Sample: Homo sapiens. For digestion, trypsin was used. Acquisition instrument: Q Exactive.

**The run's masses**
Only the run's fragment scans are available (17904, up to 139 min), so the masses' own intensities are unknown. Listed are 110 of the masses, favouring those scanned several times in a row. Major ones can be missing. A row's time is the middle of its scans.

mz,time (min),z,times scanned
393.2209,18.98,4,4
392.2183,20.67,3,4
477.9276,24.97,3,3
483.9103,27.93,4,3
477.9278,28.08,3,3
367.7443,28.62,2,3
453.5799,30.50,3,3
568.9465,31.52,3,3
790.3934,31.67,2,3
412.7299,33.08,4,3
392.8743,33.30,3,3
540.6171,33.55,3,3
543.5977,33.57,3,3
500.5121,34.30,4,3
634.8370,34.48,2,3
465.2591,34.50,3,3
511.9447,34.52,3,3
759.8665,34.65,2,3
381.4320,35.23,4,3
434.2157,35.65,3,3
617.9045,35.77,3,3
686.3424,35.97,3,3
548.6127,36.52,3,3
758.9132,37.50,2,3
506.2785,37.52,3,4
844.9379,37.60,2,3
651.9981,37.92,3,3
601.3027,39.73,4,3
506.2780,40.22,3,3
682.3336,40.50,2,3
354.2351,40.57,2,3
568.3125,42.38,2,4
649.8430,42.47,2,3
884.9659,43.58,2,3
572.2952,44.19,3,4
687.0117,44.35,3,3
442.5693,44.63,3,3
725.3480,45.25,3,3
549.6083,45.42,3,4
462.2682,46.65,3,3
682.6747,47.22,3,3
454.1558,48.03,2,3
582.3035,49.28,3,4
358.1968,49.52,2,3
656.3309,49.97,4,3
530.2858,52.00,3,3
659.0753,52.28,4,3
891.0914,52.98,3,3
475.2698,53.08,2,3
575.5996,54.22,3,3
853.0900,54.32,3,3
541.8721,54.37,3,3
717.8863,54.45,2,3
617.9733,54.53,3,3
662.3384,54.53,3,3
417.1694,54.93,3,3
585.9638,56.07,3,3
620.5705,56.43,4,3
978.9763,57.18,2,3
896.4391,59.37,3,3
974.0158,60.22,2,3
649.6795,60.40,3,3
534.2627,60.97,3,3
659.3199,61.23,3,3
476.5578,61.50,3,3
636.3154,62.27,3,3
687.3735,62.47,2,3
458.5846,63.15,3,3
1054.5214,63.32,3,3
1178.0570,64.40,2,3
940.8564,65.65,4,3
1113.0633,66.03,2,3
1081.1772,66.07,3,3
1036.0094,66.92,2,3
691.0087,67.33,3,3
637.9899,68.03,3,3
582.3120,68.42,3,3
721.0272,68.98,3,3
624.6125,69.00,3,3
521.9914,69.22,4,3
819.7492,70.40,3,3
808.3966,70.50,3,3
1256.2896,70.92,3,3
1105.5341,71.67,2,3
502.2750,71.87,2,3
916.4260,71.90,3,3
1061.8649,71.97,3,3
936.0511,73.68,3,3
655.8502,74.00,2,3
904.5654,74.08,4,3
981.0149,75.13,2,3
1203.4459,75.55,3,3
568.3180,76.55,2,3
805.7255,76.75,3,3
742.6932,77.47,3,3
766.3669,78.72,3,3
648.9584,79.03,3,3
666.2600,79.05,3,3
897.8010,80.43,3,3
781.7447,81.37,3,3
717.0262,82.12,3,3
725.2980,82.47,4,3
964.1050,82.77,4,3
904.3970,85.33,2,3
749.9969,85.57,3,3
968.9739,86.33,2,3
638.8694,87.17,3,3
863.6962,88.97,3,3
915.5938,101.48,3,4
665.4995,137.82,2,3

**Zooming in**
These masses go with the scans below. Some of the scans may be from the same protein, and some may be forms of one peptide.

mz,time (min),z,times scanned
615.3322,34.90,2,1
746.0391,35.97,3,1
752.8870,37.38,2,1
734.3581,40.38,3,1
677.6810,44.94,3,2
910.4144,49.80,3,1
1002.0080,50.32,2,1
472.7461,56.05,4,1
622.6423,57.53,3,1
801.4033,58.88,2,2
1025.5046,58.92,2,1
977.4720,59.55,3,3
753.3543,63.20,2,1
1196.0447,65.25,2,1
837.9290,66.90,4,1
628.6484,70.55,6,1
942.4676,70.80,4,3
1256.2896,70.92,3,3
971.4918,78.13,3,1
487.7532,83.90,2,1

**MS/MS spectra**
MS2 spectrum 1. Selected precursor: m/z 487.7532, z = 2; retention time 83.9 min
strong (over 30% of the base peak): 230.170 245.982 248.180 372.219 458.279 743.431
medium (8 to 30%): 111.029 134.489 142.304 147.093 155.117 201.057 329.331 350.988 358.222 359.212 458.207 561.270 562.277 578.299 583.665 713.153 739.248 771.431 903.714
Top candidate: unassigned

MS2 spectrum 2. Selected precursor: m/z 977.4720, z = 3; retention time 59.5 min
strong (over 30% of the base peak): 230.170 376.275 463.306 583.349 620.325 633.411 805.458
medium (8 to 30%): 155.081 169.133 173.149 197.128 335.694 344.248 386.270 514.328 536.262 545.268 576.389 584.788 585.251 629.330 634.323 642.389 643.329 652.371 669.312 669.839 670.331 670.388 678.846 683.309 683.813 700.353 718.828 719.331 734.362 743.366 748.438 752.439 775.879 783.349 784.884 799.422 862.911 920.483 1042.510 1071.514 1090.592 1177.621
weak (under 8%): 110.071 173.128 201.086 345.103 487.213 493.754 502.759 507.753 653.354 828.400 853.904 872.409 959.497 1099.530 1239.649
Top candidate: [TMT6plex]-RQSS[Phospho]PSC[Carbamidomethyl]GPVAETSSIGNGDGISK[TMT6plex] as its M+1 isotope (confidence 60%); alternatively [TMT6plex]-RQS[Phospho]SPSC[Carbamidomethyl]GPVAETSSIGNGDGISK[TMT6plex] as its M+1 isotope (confidence 35%)
Too few site-determining ions to place the modification firmly.
From: Mitogen-activated protein kinase kinase kinase kinase 5 (MAP4K5, Q9Y4K4)
Fragment annotation (best match):
155.081  internal GP
169.133  internal PV-CO
197.128  internal PV
201.086  internal AE
230.170  whole tag
335.694  b4-H3PO4 2+
376.275  y1
386.270  b1
463.306  y2
507.753  b7-H3PO4 2+
514.328  b2
536.262  b8-H3PO4 2+
576.389  y3
583.349  b3-H2O
584.788  b9-H3PO4 2+
585.251  b8 2+
633.411  y4
634.323  b10-H3PO4 2+
669.839  b11-H3PO4 2+
683.309  b10 2+
683.813  b10 2+ 13C
718.828  b11 2+
719.331  b11 2+ 13C
734.362  b12-H3PO4 2+
748.438  y5
783.349  b12 2+
784.884  b13-H3PO4 2+
805.458  y6
828.400  b14-H3PO4 2+
959.497  y8-NH3
1042.510  b19-H3PO4 2+
1071.514  b8-H3PO4

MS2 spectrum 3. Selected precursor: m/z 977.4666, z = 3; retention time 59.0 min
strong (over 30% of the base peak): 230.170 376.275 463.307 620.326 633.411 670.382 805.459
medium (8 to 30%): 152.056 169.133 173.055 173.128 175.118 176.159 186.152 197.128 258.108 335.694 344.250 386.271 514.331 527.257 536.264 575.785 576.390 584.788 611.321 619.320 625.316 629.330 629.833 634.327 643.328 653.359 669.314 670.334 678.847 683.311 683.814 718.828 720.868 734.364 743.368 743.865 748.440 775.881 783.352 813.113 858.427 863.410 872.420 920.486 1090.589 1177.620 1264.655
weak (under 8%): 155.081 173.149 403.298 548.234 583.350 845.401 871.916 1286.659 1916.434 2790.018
Top candidate: [TMT6plex]-RQSS[Phospho]PSC[Carbamidomethyl]GPVAETSSIGN[Deamidated]GDGISK[TMT6plex] (confidence 90%)
From: Mitogen-activated protein kinase kinase kinase kinase 5 (MAP4K5, Q9Y4K4)
Fragment annotation:
155.081  internal GP
169.133  internal PV-CO
173.055  internal GN[Deamidated]
197.128  internal PV
230.170  whole tag
335.694  b4-H3PO4 2+
376.275  y1
386.271  b1
463.307  y2
514.331  b2
536.264  b8-H3PO4 2+
576.390  y3
583.350  b3-H2O
584.788  b9-H3PO4 2+
633.411  y4
634.327  b10-H3PO4 2+
670.382  b4-H3PO4
683.311  b10 2+
683.814  b10 2+ 13C
718.828  b11 2+
734.364  b12-H3PO4 2+
748.440  y5
783.352  b12 2+
805.459  y6
871.916  b15-H3PO4 2+
872.420  b15-H3PO4 2+ 13C
920.486  y7
1090.589  y9
1177.620  y10
1264.655  y11

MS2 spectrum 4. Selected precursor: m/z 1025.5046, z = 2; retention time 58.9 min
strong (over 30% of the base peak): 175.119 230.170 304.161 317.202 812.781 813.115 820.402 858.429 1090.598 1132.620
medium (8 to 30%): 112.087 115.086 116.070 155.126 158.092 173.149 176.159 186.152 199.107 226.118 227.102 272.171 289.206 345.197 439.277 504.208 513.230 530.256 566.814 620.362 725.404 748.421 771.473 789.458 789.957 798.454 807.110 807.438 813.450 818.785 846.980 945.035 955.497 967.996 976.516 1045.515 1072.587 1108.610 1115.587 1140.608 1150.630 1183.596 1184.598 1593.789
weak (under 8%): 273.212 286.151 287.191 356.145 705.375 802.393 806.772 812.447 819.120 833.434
Top candidate: [TMT6plex]-SPSFGDPQLS[Phospho]PEARPR (confidence 90%)
From: a variant or close relative of Supervillin (SVIL, O95425)
Fragment annotation:
112.087  imm(R-NH3)
158.092  y1-NH3
175.119  y1
230.170  whole tag
272.171  y2
289.206  a1
317.202  b1
504.208  internal PSFGD
566.814  y10-H3PO4 2+
705.375  b5
725.404  y6
802.393  b6-H2O
820.402  b6
976.516  parent-H3PO4 2+
1045.515  b8
1132.620  y10-H3PO4

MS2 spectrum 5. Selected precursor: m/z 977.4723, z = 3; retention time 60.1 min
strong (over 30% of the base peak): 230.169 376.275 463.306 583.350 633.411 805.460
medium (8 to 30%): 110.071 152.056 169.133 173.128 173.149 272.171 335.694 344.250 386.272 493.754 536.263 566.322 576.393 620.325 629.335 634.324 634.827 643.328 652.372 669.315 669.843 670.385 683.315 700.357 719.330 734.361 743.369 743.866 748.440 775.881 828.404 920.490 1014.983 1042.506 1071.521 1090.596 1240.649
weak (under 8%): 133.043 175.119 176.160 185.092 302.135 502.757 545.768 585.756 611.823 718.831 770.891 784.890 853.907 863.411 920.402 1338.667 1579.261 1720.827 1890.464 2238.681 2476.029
The same precursor as scan 3. A modification may sit on another residue here, which would move the fragments between the two sites. Shared peaks include scan 3's y1, y2, y3, y4, y5, y6, y7 and y9.
Top candidate: [TMT6plex]-RQS[Phospho]SPSC[Carbamidomethyl]GPVAETSSIGN[Deamidated]GDGISK[TMT6plex] (confidence 90%)
From: Mitogen-activated protein kinase kinase kinase kinase 5 (MAP4K5, Q9Y4K4)
Fragment annotation:
133.043  imm(C(cam))
185.092  internal SP
230.169  whole tag
302.135  internal AET
335.694  b4-H3PO4 2+
376.275  y1
386.272  b1
463.306  y2
536.263  b8-H3PO4 2+
576.393  y3
583.350  b3-H3PO4
633.411  y4
634.324  b10-H3PO4 2+
634.827  b10-H3PO4 2+ 13C
669.843  b11-H3PO4 2+
670.385  b4-H3PO4
683.315  b10 2+
718.831  b11 2+
719.330  b11 2+ 13C
734.361  b12-H3PO4 2+
748.440  y5
784.890  b13-H3PO4 2+
805.460  y6
828.404  b14-H3PO4 2+
920.490  y7
1071.521  b8-H3PO4
1090.596  y9
1338.667  b11-H3PO4

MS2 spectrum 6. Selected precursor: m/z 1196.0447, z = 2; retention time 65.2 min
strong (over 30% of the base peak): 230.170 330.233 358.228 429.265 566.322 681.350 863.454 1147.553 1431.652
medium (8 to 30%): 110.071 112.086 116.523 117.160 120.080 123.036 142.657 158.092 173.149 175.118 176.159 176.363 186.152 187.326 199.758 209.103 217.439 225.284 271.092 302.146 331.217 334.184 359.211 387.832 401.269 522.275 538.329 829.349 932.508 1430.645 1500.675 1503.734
Top candidate: [TMT6plex]-QAHDLS[Phospho]PAAESSSTFSFSGR (confidence 90%)
From: Supervillin (SVIL, O95425)
Fragment annotation:
110.071  imm(H)
112.086  imm(R-NH3)
120.080  imm(F)
158.092  y1-NH3
175.118  y1
209.103  internal AH
230.170  whole tag
302.146  y3-NH3
330.233  a1
358.228  b1
401.269  a2
429.265  b2
538.329  a3
566.322  b3
681.350  b4
863.454  b6-H3PO4
1430.645  y14
1431.652  y14 13C

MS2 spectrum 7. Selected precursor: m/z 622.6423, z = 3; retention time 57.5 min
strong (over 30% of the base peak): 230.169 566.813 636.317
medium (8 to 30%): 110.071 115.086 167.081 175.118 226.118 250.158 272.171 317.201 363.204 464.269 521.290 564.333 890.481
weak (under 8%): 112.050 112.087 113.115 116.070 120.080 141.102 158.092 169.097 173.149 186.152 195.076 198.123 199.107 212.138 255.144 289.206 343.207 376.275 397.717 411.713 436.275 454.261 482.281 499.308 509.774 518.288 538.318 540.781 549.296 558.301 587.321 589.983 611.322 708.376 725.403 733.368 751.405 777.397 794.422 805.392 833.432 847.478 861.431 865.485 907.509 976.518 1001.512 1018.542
Against scan 4, this peptide measures about 184.09 Da lighter. Recurring here: that scan's b1, y1, y2 and y6. Shifted by that mass: that scan's b5 to 521.290 (b3 here), b6 to 636.317 (b4 here), b8 to 861.431 (b6 here).
Top candidate: [TMT6plex]-SFGDPQLS[Phospho]PEARPR (confidence 99%)
From: a variant or close relative of Supervillin (SVIL, O95425)
Fragment annotation:
112.087  imm(R-NH3)
120.080  imm(F)
158.092  y1-NH3
175.118  y1
198.123  internal PQ-CO
226.118  internal PQ
230.169  whole tag
250.158  y4 2+
255.144  y2-NH3
272.171  y2
289.206  a1
317.201  b1
363.204  y6 2+
397.717  y7-H3PO4 2+
436.275  a2
454.261  y8-H3PO4 2+
464.269  b2
482.281  y4-NH3
499.308  y4
518.288  y9-H3PO4 2+
521.290  b3
566.813  y10-H3PO4 2+
589.983  parent-H3PO4 3+
611.322  y5-NH3
636.317  b4
708.376  y6-NH3
725.403  y6
733.368  b5
794.422  y7-H3PO4
833.432  a6
861.431  b6
907.509  y8-H3PO4

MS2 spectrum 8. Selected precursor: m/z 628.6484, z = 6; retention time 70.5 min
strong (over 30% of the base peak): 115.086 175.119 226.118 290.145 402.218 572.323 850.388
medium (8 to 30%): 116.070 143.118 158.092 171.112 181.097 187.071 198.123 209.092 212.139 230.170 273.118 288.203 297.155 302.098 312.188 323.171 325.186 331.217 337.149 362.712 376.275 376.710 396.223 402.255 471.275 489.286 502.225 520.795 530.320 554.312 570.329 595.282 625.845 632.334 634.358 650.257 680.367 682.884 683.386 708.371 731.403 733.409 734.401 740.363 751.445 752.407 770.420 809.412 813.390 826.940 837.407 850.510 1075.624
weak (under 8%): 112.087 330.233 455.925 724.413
Top candidate: [TMT6plex]-TAST[Phospho]PTPPQTGGGLEPQAN[Deamidated]GETPQVAVIVRPDDR (confidence 40%); alternatively [TMT6plex]-TAST[Phospho]PTPPQTGGGLEPQANGETPQVAVIVRPDDR as its M+1 isotope (confidence 40%)
Either deamidation, or the instrument picked a heavier isotope.
From: Eukaryotic translation initiation factor 4 gamma 1 (EIF4G1, Q04637), if the peptide is right
Fragment annotation (best match):
112.087  imm(R-NH3)
158.092  y1-NH3
175.119  y1
230.170  whole tag
273.118  y2-NH3
290.145  y2
297.155  internal PQA
302.098  internal N[Deamidated]GE
323.171  internal PPQ
325.186  internal PQV
331.217  b1
396.223  internal PQVA
402.255  b2
471.275  b3-H2O
489.286  b3
502.225  y4
520.795  y9 2+
570.329  y10 2+
572.323  b4-H3PO4
625.845  y11-NH3 2+
634.358  y11 2+
682.884  y12 2+
683.386  y12 2+ 13C
733.409  y13 2+
740.363  y6-NH3
770.420  b6-H3PO4
850.388  b6-H2O

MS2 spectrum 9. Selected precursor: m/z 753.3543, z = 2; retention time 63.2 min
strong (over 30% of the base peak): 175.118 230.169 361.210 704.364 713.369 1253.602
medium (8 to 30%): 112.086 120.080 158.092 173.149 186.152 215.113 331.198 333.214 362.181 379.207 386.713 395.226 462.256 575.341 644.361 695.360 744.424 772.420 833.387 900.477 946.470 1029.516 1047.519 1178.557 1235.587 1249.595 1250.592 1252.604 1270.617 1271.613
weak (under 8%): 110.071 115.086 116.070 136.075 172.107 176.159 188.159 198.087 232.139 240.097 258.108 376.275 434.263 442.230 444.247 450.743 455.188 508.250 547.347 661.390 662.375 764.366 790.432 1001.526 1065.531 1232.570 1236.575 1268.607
Top candidate: [TMT6plex]-MTIS[Phospho]QQEFGR (confidence 99%)
From: 26S proteasome non-ATPase regulatory subunit 4 (PSMD4, P55036)
Fragment annotation:
112.086  imm(R-NH3)
120.080  imm(F)
158.092  y1-NH3
175.118  y1
215.113  y2-NH3
230.169  whole tag
232.139  y2
240.097  internal QE-H2O
258.108  internal QE
333.214  a1
361.210  b1
362.181  y3-NH3
379.207  y3
434.263  a2
444.247  b2-H2O
462.256  b2
508.250  y4
547.347  a3
575.341  b3
644.361  b4-H3PO4
704.364  parent-H3PO4 2+
764.366  y6
772.420  b5-H3PO4
833.387  y7-H3PO4
900.477  b6-H3PO4
946.470  y8-H3PO4
1029.516  b7-H3PO4
1047.519  y9-H3PO4

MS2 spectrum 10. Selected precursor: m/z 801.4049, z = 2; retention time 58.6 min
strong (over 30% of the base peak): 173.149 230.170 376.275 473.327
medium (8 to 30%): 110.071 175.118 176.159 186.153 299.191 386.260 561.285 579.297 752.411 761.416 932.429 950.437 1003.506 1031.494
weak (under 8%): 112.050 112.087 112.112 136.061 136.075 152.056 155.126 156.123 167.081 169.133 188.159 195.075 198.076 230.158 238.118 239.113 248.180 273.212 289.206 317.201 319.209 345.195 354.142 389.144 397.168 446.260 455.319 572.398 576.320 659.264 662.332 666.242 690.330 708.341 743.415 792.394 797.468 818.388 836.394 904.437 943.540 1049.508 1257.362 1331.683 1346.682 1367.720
Top candidate: [TMT6plex]-S[Phospho]FDEQNVPK[TMT6plex] (confidence 99%)
From: Supervillin (SVIL, O95425)
Fragment annotation:
230.170  whole tag
376.275  y1
397.168  b1
446.260  b2-H3PO4
455.319  y2-H2O
473.327  y2
561.285  b3-H3PO4
572.398  y3
659.264  b3
690.330  b4-H3PO4
752.411  parent-H3PO4 2+
792.394  parent-H2O 2+
797.468  y5-NH3
818.388  b5-H3PO4
932.429  b6-H3PO4
943.540  y6
1031.494  b7-H3PO4

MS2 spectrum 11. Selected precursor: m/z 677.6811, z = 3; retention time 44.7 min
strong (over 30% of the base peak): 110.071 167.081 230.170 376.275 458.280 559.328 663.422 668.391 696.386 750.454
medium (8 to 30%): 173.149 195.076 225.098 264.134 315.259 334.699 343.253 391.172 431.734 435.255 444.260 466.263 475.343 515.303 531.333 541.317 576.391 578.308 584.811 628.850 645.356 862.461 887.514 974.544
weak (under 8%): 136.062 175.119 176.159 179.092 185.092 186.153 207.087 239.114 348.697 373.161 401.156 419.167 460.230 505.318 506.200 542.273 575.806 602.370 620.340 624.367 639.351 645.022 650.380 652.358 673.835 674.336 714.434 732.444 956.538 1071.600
Top candidate: [TMT6plex]-IDTHPS[Phospho]PSHSSTVK[TMT6plex] (confidence 99%)
From: THO complex subunit 2 (THOC2, Q8NI27)
Fragment annotation:
110.071  imm(H)
167.081  internal PS-H2O
185.092  internal PS
207.087  internal SH-H2O
225.098  internal SH
230.170  whole tag
239.114  internal TH
315.259  a1
343.253  b1
348.697  b4 2+
376.275  y1
431.734  b6-H3PO4 2+
435.255  y6-H2O 2+
444.260  y6 2+
458.280  b2
475.343  y2
531.333  a3
541.317  b3-H2O
559.328  b3
576.391  y3
645.022  parent-H3PO4 3+
645.356  parent-H3PO4 3+ 13C
663.422  y4
668.391  a4
696.386  b4
732.444  y5-H2O
750.454  y5
862.461  b6-H3PO4
887.514  y6
956.538  y7-H2O
974.544  y7
1071.600  y8

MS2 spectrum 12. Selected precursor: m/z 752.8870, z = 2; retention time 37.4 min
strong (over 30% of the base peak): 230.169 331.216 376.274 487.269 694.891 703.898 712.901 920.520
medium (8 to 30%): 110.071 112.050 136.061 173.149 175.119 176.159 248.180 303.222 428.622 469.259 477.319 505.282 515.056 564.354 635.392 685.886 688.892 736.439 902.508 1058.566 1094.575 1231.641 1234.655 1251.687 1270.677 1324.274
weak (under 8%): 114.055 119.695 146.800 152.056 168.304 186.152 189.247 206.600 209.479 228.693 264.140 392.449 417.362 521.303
Top candidate: [TMT6plex]-TSS[Phospho]PSTASTK[TMT6plex] (confidence 60%); alternatively [TMT6plex]-TSSPS[Phospho]TASTK[TMT6plex] (confidence 30%); alternatively [TMT6plex]-TS[Phospho]SPSTASTK[TMT6plex] (confidence 5%)
Too few site-determining ions to place the modification firmly.
From: Adenomatous polyposis coli protein (APC, P25054)
Fragment annotation (best match):
230.169  whole tag
303.222  a1
331.216  b1
376.274  y1
477.319  y2
487.269  b3-H3PO4
564.354  y3
635.392  y4
703.898  parent-H3PO4 2+
736.439  y5
902.508  y7-H2O
920.520  y7

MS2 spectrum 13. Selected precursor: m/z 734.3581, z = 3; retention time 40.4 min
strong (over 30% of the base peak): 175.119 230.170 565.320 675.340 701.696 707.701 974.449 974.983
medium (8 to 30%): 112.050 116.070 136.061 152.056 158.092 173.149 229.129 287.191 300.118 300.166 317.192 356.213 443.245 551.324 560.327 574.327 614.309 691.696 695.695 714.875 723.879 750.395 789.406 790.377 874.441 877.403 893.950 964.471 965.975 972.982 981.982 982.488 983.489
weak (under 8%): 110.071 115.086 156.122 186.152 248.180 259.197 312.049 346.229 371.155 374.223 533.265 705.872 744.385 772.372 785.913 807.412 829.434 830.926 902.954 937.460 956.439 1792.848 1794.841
Top candidate: [TMT6plex]-GSS[Phospho]GGSGAK[TMT6plex]PSDAASEAAR (confidence 65%); alternatively [TMT6plex]-GS[Phospho]SGGSGAK[TMT6plex]PSDAASEAAR (confidence 25%); alternatively [TMT6plex]-GSSGGS[Phospho]GAK[TMT6plex]PSDAASEAAR (confidence 10%)
Too few site-determining ions to place the modification firmly.
From: Eukaryotic translation initiation factor 4 gamma 1 (EIF4G1, Q04637)
Fragment annotation (best match):
158.092  y1-NH3
175.119  y1
229.129  y2-NH3
230.170  whole tag
259.197  a1
287.191  b1
300.118  internal PSD
300.166  y3-NH3
317.192  y3
346.229  a2
356.213  b2-H2O
371.155  internal PSDA
374.223  b2
443.245  b3-H3PO4
533.265  y5
565.320  b9-H3PO4 2+
614.309  b9 2+
675.340  y7
701.696  parent-H3PO4 3+
714.875  b12-H3PO4 2+
750.395  b13-H3PO4 2+
772.372  b8-H3PO4
785.913  b14-H3PO4 2+
829.434  b15-H3PO4 2+
830.926  y16 2+
877.403  y9
893.950  b16-H3PO4 2+
956.439  y10-H2O
974.449  y10

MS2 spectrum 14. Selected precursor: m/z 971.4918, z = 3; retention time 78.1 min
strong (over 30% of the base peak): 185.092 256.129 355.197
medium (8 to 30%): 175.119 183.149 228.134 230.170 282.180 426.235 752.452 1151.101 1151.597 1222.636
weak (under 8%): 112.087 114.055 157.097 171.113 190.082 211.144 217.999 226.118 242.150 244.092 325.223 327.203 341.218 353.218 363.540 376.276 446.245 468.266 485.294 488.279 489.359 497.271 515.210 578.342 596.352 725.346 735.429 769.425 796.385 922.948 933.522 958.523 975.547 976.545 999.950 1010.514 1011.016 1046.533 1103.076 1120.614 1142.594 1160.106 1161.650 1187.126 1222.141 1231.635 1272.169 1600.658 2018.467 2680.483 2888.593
Top candidate: no reliable match

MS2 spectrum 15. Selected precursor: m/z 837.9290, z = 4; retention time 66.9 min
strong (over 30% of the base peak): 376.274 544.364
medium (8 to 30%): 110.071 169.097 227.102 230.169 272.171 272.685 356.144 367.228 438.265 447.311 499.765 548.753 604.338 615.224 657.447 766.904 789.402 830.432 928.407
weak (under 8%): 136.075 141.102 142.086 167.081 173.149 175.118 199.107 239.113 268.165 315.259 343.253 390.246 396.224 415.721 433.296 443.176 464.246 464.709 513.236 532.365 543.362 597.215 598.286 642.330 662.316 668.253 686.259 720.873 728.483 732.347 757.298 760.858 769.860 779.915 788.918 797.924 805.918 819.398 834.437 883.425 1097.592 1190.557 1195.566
Top candidate: [TMT6plex]-HAPS[Phospho]PEPAVQGTGVAGVPEESGDAAAIPAK[TMT6plex] (confidence 99%)
From: Uracil-DNA glycosylase (UNG, P13051)
Fragment annotation:
110.071  imm(H)
141.102  internal AP-CO
169.097  internal AP
199.107  internal PE-CO
227.102  internal PE
230.169  whole tag
268.165  b3 2+
272.685  y3 2+
356.144  internal PEE
367.228  b1
376.274  y1
396.224  internal PAVQ
415.721  b6-H3PO4 2+
438.265  b2
443.176  internal PEES
447.311  y2
464.246  b7-H3PO4 2+
464.709  b6 2+
499.765  b8-H3PO4 2+
513.236  b7 2+
544.364  y3
548.753  b8 2+
598.286  b9 2+
604.338  b4-H3PO4
615.224  internal PEESGD
657.447  y4
662.316  b10 2+
720.873  b13-H3PO4 2+
728.483  y5
732.347  b12-H2O 2+
760.858  b13-H2O 2+
769.860  b13 2+
805.918  b15-H3PO4 2+
819.398  b14 2+
830.432  b6-H3PO4
834.437  b16-H3PO4 2+
883.425  b16 2+
928.407  b6
1097.592  b9-H3PO4
1195.566  b9

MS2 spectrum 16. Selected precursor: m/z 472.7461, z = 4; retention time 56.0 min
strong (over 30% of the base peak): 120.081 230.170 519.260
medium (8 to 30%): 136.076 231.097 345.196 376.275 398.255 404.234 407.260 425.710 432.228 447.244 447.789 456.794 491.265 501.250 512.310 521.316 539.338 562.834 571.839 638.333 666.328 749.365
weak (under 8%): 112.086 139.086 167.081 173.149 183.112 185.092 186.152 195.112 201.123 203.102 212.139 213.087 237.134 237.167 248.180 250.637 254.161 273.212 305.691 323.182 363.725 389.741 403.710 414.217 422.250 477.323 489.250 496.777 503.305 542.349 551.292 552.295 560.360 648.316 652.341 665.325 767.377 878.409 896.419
Top candidate: [TMT6plex]-DSSFTEVPRS[Phospho]PK[TMT6plex] (confidence 99%)
From: Supervillin (SVIL, O95425)
Fragment annotation:
112.086  imm(R-NH3)
120.081  imm(F)
203.102  internal TE-CO
213.087  internal TE-H2O
230.170  whole tag
231.097  internal TE
237.167  y2 2+
254.161  internal PR
345.196  b1
376.275  y1
398.255  y5-H3PO4 2+
404.234  a2
414.217  b2-H2O
432.228  b2
447.244  y5 2+
447.789  y6-H3PO4 2+
491.265  a3
496.777  y6 2+
501.250  b3-H2O
512.310  y7-H3PO4 2+
519.260  b3
542.349  y3-H3PO4
552.295  y7-H2O 2+
562.834  y8-H3PO4 2+
638.333  a4
648.316  b4-H2O
666.328  b4
749.365  b5-H2O
767.377  b5
878.409  b6-H2O
896.419  b6

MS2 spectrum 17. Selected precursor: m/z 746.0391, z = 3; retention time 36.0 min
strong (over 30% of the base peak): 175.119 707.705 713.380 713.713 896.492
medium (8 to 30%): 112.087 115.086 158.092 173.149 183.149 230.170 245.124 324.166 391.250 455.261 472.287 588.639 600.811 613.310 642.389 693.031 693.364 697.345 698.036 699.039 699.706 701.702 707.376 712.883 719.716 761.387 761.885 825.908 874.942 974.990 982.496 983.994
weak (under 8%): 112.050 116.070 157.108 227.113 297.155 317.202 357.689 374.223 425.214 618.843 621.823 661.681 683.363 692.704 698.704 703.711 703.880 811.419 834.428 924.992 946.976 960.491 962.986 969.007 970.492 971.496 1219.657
Top candidate: [TMT6plex]-SGS[Phospho]RDSTPSRPAQQPLSR (confidence 80%)
From: Adenomatous polyposis coli protein (APC, P25054), if the peptide is right
Fragment annotation:
112.087  imm(R-NH3)
157.108  y1-H2O
158.092  y1-NH3
175.119  y1
230.170  whole tag
245.124  y2-NH3
297.155  internal PAQ
317.202  b1
357.689  b5-H3PO4 2+
374.223  b2
425.214  internal PAQQ
455.261  y4-NH3
472.287  y4
618.843  y11 2+
621.823  b10-H3PO4 2+
703.880  y13-H2O 2+
712.883  y13 2+
713.380  parent-H3PO4 3+
713.713  parent-H3PO4 3+ 13C
761.387  y14-H2O 2+
761.885  y14-NH3 2+
896.492  y8
1219.657  y11-NH3

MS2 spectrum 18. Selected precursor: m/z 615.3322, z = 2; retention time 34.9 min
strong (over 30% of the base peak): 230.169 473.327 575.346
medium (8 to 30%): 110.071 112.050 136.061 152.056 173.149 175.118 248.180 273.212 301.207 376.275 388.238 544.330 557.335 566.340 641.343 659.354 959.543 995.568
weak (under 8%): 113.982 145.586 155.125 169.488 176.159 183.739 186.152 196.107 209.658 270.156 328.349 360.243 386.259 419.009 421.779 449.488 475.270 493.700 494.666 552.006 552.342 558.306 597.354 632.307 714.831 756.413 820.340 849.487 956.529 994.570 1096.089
Top candidate: [TMT6plex]-ASSTT[Phospho]PK[TMT6plex] (confidence 70%); alternatively [TMT6plex]-ASST[Phospho]TPK[TMT6plex] (confidence 25%)
Too few site-determining ions to place the modification firmly.
From: THO complex subunit 2 (THOC2, Q8NI27)
Fragment annotation (best match):
230.169  whole tag
273.212  a1
301.207  b1
360.243  a2
376.275  y1
388.238  b2
473.327  y2
475.270  b3
558.306  b4-H2O
566.340  parent-H3PO4 2+
659.354  b5-H3PO4
756.413  b6-H3PO4

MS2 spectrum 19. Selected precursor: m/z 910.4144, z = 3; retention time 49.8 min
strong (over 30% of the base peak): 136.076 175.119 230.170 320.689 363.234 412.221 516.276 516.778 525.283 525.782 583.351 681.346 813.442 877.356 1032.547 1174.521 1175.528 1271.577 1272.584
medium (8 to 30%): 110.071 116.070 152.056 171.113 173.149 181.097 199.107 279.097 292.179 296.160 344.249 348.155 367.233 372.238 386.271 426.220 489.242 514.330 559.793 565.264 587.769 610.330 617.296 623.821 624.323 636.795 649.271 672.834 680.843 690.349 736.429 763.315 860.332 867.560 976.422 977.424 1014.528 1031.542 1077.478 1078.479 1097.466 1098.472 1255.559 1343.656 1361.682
Top candidate: [TMT6plex]-RQS[Phospho]GLYDSQNPPTVNNC[Carbamidomethyl]AQDR (confidence 99%)
From: Formin-binding protein 1 (FNBP1, Q96RU3)
Fragment annotation:
136.076  imm(Y)
171.113  internal GL
175.119  y1
181.097  internal PT-H2O
199.107  internal PT
230.170  whole tag
279.097  internal YD
292.179  b3-H3PO4 2+
296.160  internal PPT
320.689  b4-H3PO4 2+
386.271  b1
412.221  internal PTVN
426.220  b5 2+
489.242  y4
514.330  b2
516.276  b7-H3PO4 2+
516.778  b7-H3PO4 2+ 13C
559.793  b8-H3PO4 2+
565.264  b7 2+
583.351  b3-H3PO4
587.769  y10 2+
623.821  b9-H3PO4 2+
649.271  y5
680.843  b10-H3PO4 2+
763.315  y6
860.332  y7-NH3
877.356  y7
976.422  y8
977.424  y8 13C
1031.542  b7-H3PO4
1077.478  y9
1174.521  y10
1175.528  y10 13C
1271.577  y11
1272.584  y11 13C

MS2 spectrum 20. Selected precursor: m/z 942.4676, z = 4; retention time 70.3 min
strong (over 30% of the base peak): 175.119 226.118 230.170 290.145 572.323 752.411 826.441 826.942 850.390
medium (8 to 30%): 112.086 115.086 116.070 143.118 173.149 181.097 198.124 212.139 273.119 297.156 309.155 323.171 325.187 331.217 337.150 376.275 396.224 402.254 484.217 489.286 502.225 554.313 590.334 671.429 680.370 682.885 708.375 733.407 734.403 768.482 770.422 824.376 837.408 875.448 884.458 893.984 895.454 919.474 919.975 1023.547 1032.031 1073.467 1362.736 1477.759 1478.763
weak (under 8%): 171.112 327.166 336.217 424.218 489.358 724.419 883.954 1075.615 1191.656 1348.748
Top candidate: [TMT6plex]-TASTPTPPQT[Phospho]GGGLEPQAN[Deamidated]GETPQVAVIVRPDDR (confidence 90%)
From: Eukaryotic translation initiation factor 4 gamma 1 (EIF4G1, Q04637)
Fragment annotation:
112.086  imm(R-NH3)
143.118  internal GL-CO
171.112  internal GL
175.119  y1
198.124  internal PQ-CO
226.118  internal PQ
230.170  whole tag
273.119  y2-NH3
290.145  y2
297.156  internal PQA
309.155  internal TPQ-H2O
323.171  internal PPQ
325.187  internal PQV
327.166  internal TPQ
331.217  b1
396.224  internal PQVA
402.254  b2
424.218  internal TPPQ
484.217  y4-H2O
489.286  b3
502.225  y4
572.323  b4-H2O
590.334  b4
682.885  y12 2+
733.407  y13 2+
770.422  b6-H2O
826.441  y15 2+
826.942  y15 2+ 13C
875.448  y16-NH3 2+
883.954  y16 2+
884.458  y16 2+ 13C
919.474  y17 2+
919.975  y17 2+ 13C
1032.031  y19 2+

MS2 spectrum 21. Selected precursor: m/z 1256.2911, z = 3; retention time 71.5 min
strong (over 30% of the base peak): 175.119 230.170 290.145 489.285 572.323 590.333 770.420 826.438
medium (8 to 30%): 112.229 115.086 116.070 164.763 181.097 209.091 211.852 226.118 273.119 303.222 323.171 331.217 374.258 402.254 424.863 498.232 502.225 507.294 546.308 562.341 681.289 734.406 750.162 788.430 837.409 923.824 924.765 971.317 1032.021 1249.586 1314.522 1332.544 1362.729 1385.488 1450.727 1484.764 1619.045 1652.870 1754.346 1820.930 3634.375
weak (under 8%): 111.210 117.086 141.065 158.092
Same neutral mass as scan 20, at another charge. Recurring here: scan 20's b2, b3, b4, y1, y2, y4, y15 2+ and y19 2+.
Top candidate: [TMT6plex]-TASTPTPPQT[Phospho]GGGLEPQAN[Deamidated]GETPQVAVIVRPDDR (confidence 90%)
From: Eukaryotic translation initiation factor 4 gamma 1 (EIF4G1, Q04637)
Fragment annotation:
158.092  y1-NH3
175.119  y1
226.118  internal PQ
230.170  whole tag
273.119  y2-NH3
290.145  y2
303.222  a1
323.171  internal PPQ
331.217  b1
374.258  a2
402.254  b2
489.285  b3
502.225  y4
562.341  a4
572.323  b4-H2O
590.333  b4
770.420  b6-H2O
788.430  b6
826.438  y15 2+
1032.021  y19 2+

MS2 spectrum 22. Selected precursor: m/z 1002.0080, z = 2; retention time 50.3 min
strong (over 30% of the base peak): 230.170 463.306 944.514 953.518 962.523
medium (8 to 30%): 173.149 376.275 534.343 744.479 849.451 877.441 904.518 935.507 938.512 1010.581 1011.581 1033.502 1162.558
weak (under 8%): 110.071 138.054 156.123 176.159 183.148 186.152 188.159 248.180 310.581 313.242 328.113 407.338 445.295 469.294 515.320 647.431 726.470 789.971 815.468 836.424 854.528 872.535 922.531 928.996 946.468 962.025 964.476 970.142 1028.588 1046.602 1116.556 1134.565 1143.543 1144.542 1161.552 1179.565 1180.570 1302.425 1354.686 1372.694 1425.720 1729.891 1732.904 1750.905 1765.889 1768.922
Top candidate: [Acetyl]-SESSSK[TMT6plex]SS[Phospho]QPLASK[TMT6plex] (confidence 95%)
From: High mobility group protein HMG-I/HMG-Y (HMGA1, P17096)
Fragment annotation:
230.170  whole tag
328.113  b3-H2O
376.275  y1
445.295  y2-H2O
463.306  y2
534.343  y3
647.431  y4
726.470  y5-H2O
744.479  y5
849.451  a6
854.528  y6-H2O
872.535  y6
877.441  b6
946.468  b7-H2O
964.476  b7
1028.588  y8-H3PO4
1033.502  b8-H3PO4
1161.552  b9-H3PO4

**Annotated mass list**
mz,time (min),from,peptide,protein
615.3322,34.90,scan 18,[TMT6plex]-ASSTT[Phospho]PK[TMT6plex] (site uncertain),THOC2
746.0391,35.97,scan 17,[TMT6plex]-SGS[Phospho]RDSTPSRPAQQPLSR (uncertain),"APC, if the peptide is right"
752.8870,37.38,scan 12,[TMT6plex]-TSS[Phospho]PSTASTK[TMT6plex] (site uncertain),APC
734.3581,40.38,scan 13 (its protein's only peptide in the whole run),[TMT6plex]-GSS[Phospho]GGSGAK[TMT6plex]PSDAASEAAR (site uncertain),EIF4G1 (rests on one peptide)
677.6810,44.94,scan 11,[TMT6plex]-IDTHPS[Phospho]PSHSSTVK[TMT6plex],THOC2
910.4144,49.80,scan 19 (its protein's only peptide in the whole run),[TMT6plex]-RQS[Phospho]GLYDSQNPPTVNNC[Carbamidomethyl]AQDR,FNBP1 (rests on one peptide)
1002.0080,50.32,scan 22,[Acetyl]-SESSSK[TMT6plex]SS[Phospho]QPLASK[TMT6plex],HMGA1
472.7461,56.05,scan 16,[TMT6plex]-DSSFTEVPRS[Phospho]PK[TMT6plex],SVIL
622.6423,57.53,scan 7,[TMT6plex]-SFGDPQLS[Phospho]PEARPR,a variant or close relative of SVIL
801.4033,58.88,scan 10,[TMT6plex]-S[Phospho]FDEQNVPK[TMT6plex],SVIL
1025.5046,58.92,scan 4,[TMT6plex]-SPSFGDPQLS[Phospho]PEARPR,a variant or close relative of SVIL
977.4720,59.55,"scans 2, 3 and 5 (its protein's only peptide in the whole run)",[TMT6plex]-RQSS[Phospho]PSC[Carbamidomethyl]GPVAETSSIGN[Deamidated]GDGISK[TMT6plex],MAP4K5 (rests on one peptide)
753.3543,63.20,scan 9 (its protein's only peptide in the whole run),[TMT6plex]-MTIS[Phospho]QQEFGR,PSMD4 (rests on one peptide)
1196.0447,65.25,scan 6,[TMT6plex]-QAHDLS[Phospho]PAAESSSTFSFSGR,SVIL
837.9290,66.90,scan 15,[TMT6plex]-HAPS[Phospho]PEPAVQGTGVAGVPEESGDAAAIPAK[TMT6plex],UNG
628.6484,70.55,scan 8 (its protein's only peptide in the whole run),[TMT6plex]-TAST[Phospho]PTPPQTGGGLEPQAN[Deamidated]GETPQVAVIVRPDDR (only a guess),"EIF4G1, if the peptide is right (rests on one peptide)"
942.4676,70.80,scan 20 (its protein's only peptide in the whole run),[TMT6plex]-TASTPTPPQT[Phospho]GGGLEPQAN[Deamidated]GETPQVAVIVRPDDR,EIF4G1 (rests on one peptide)
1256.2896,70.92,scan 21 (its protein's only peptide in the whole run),[TMT6plex]-TASTPTPPQT[Phospho]GGGLEPQAN[Deamidated]GETPQVAVIVRPDDR,EIF4G1 (rests on one peptide)
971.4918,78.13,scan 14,unknown,-
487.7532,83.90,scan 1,unknown,-

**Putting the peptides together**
- Scans 4, 6, 7, 10 and 16: 5 peptides of Supervillin (SVIL, O95425) or of its close relatives.
- Scans 11 and 18: 2 peptides of THO complex subunit 2 (THOC2, Q8NI27). These scans cover residues 1244-1250 and 1412-1425 of its 1593 residues.
- Scans 13, 20 and 21: 2 peptides of Eukaryotic translation initiation factor 4 gamma 1 (EIF4G1, Q04637). These scans cover residues 202-235 and 1096-1114 of its 1599 residues. Scan 8 may belong here too.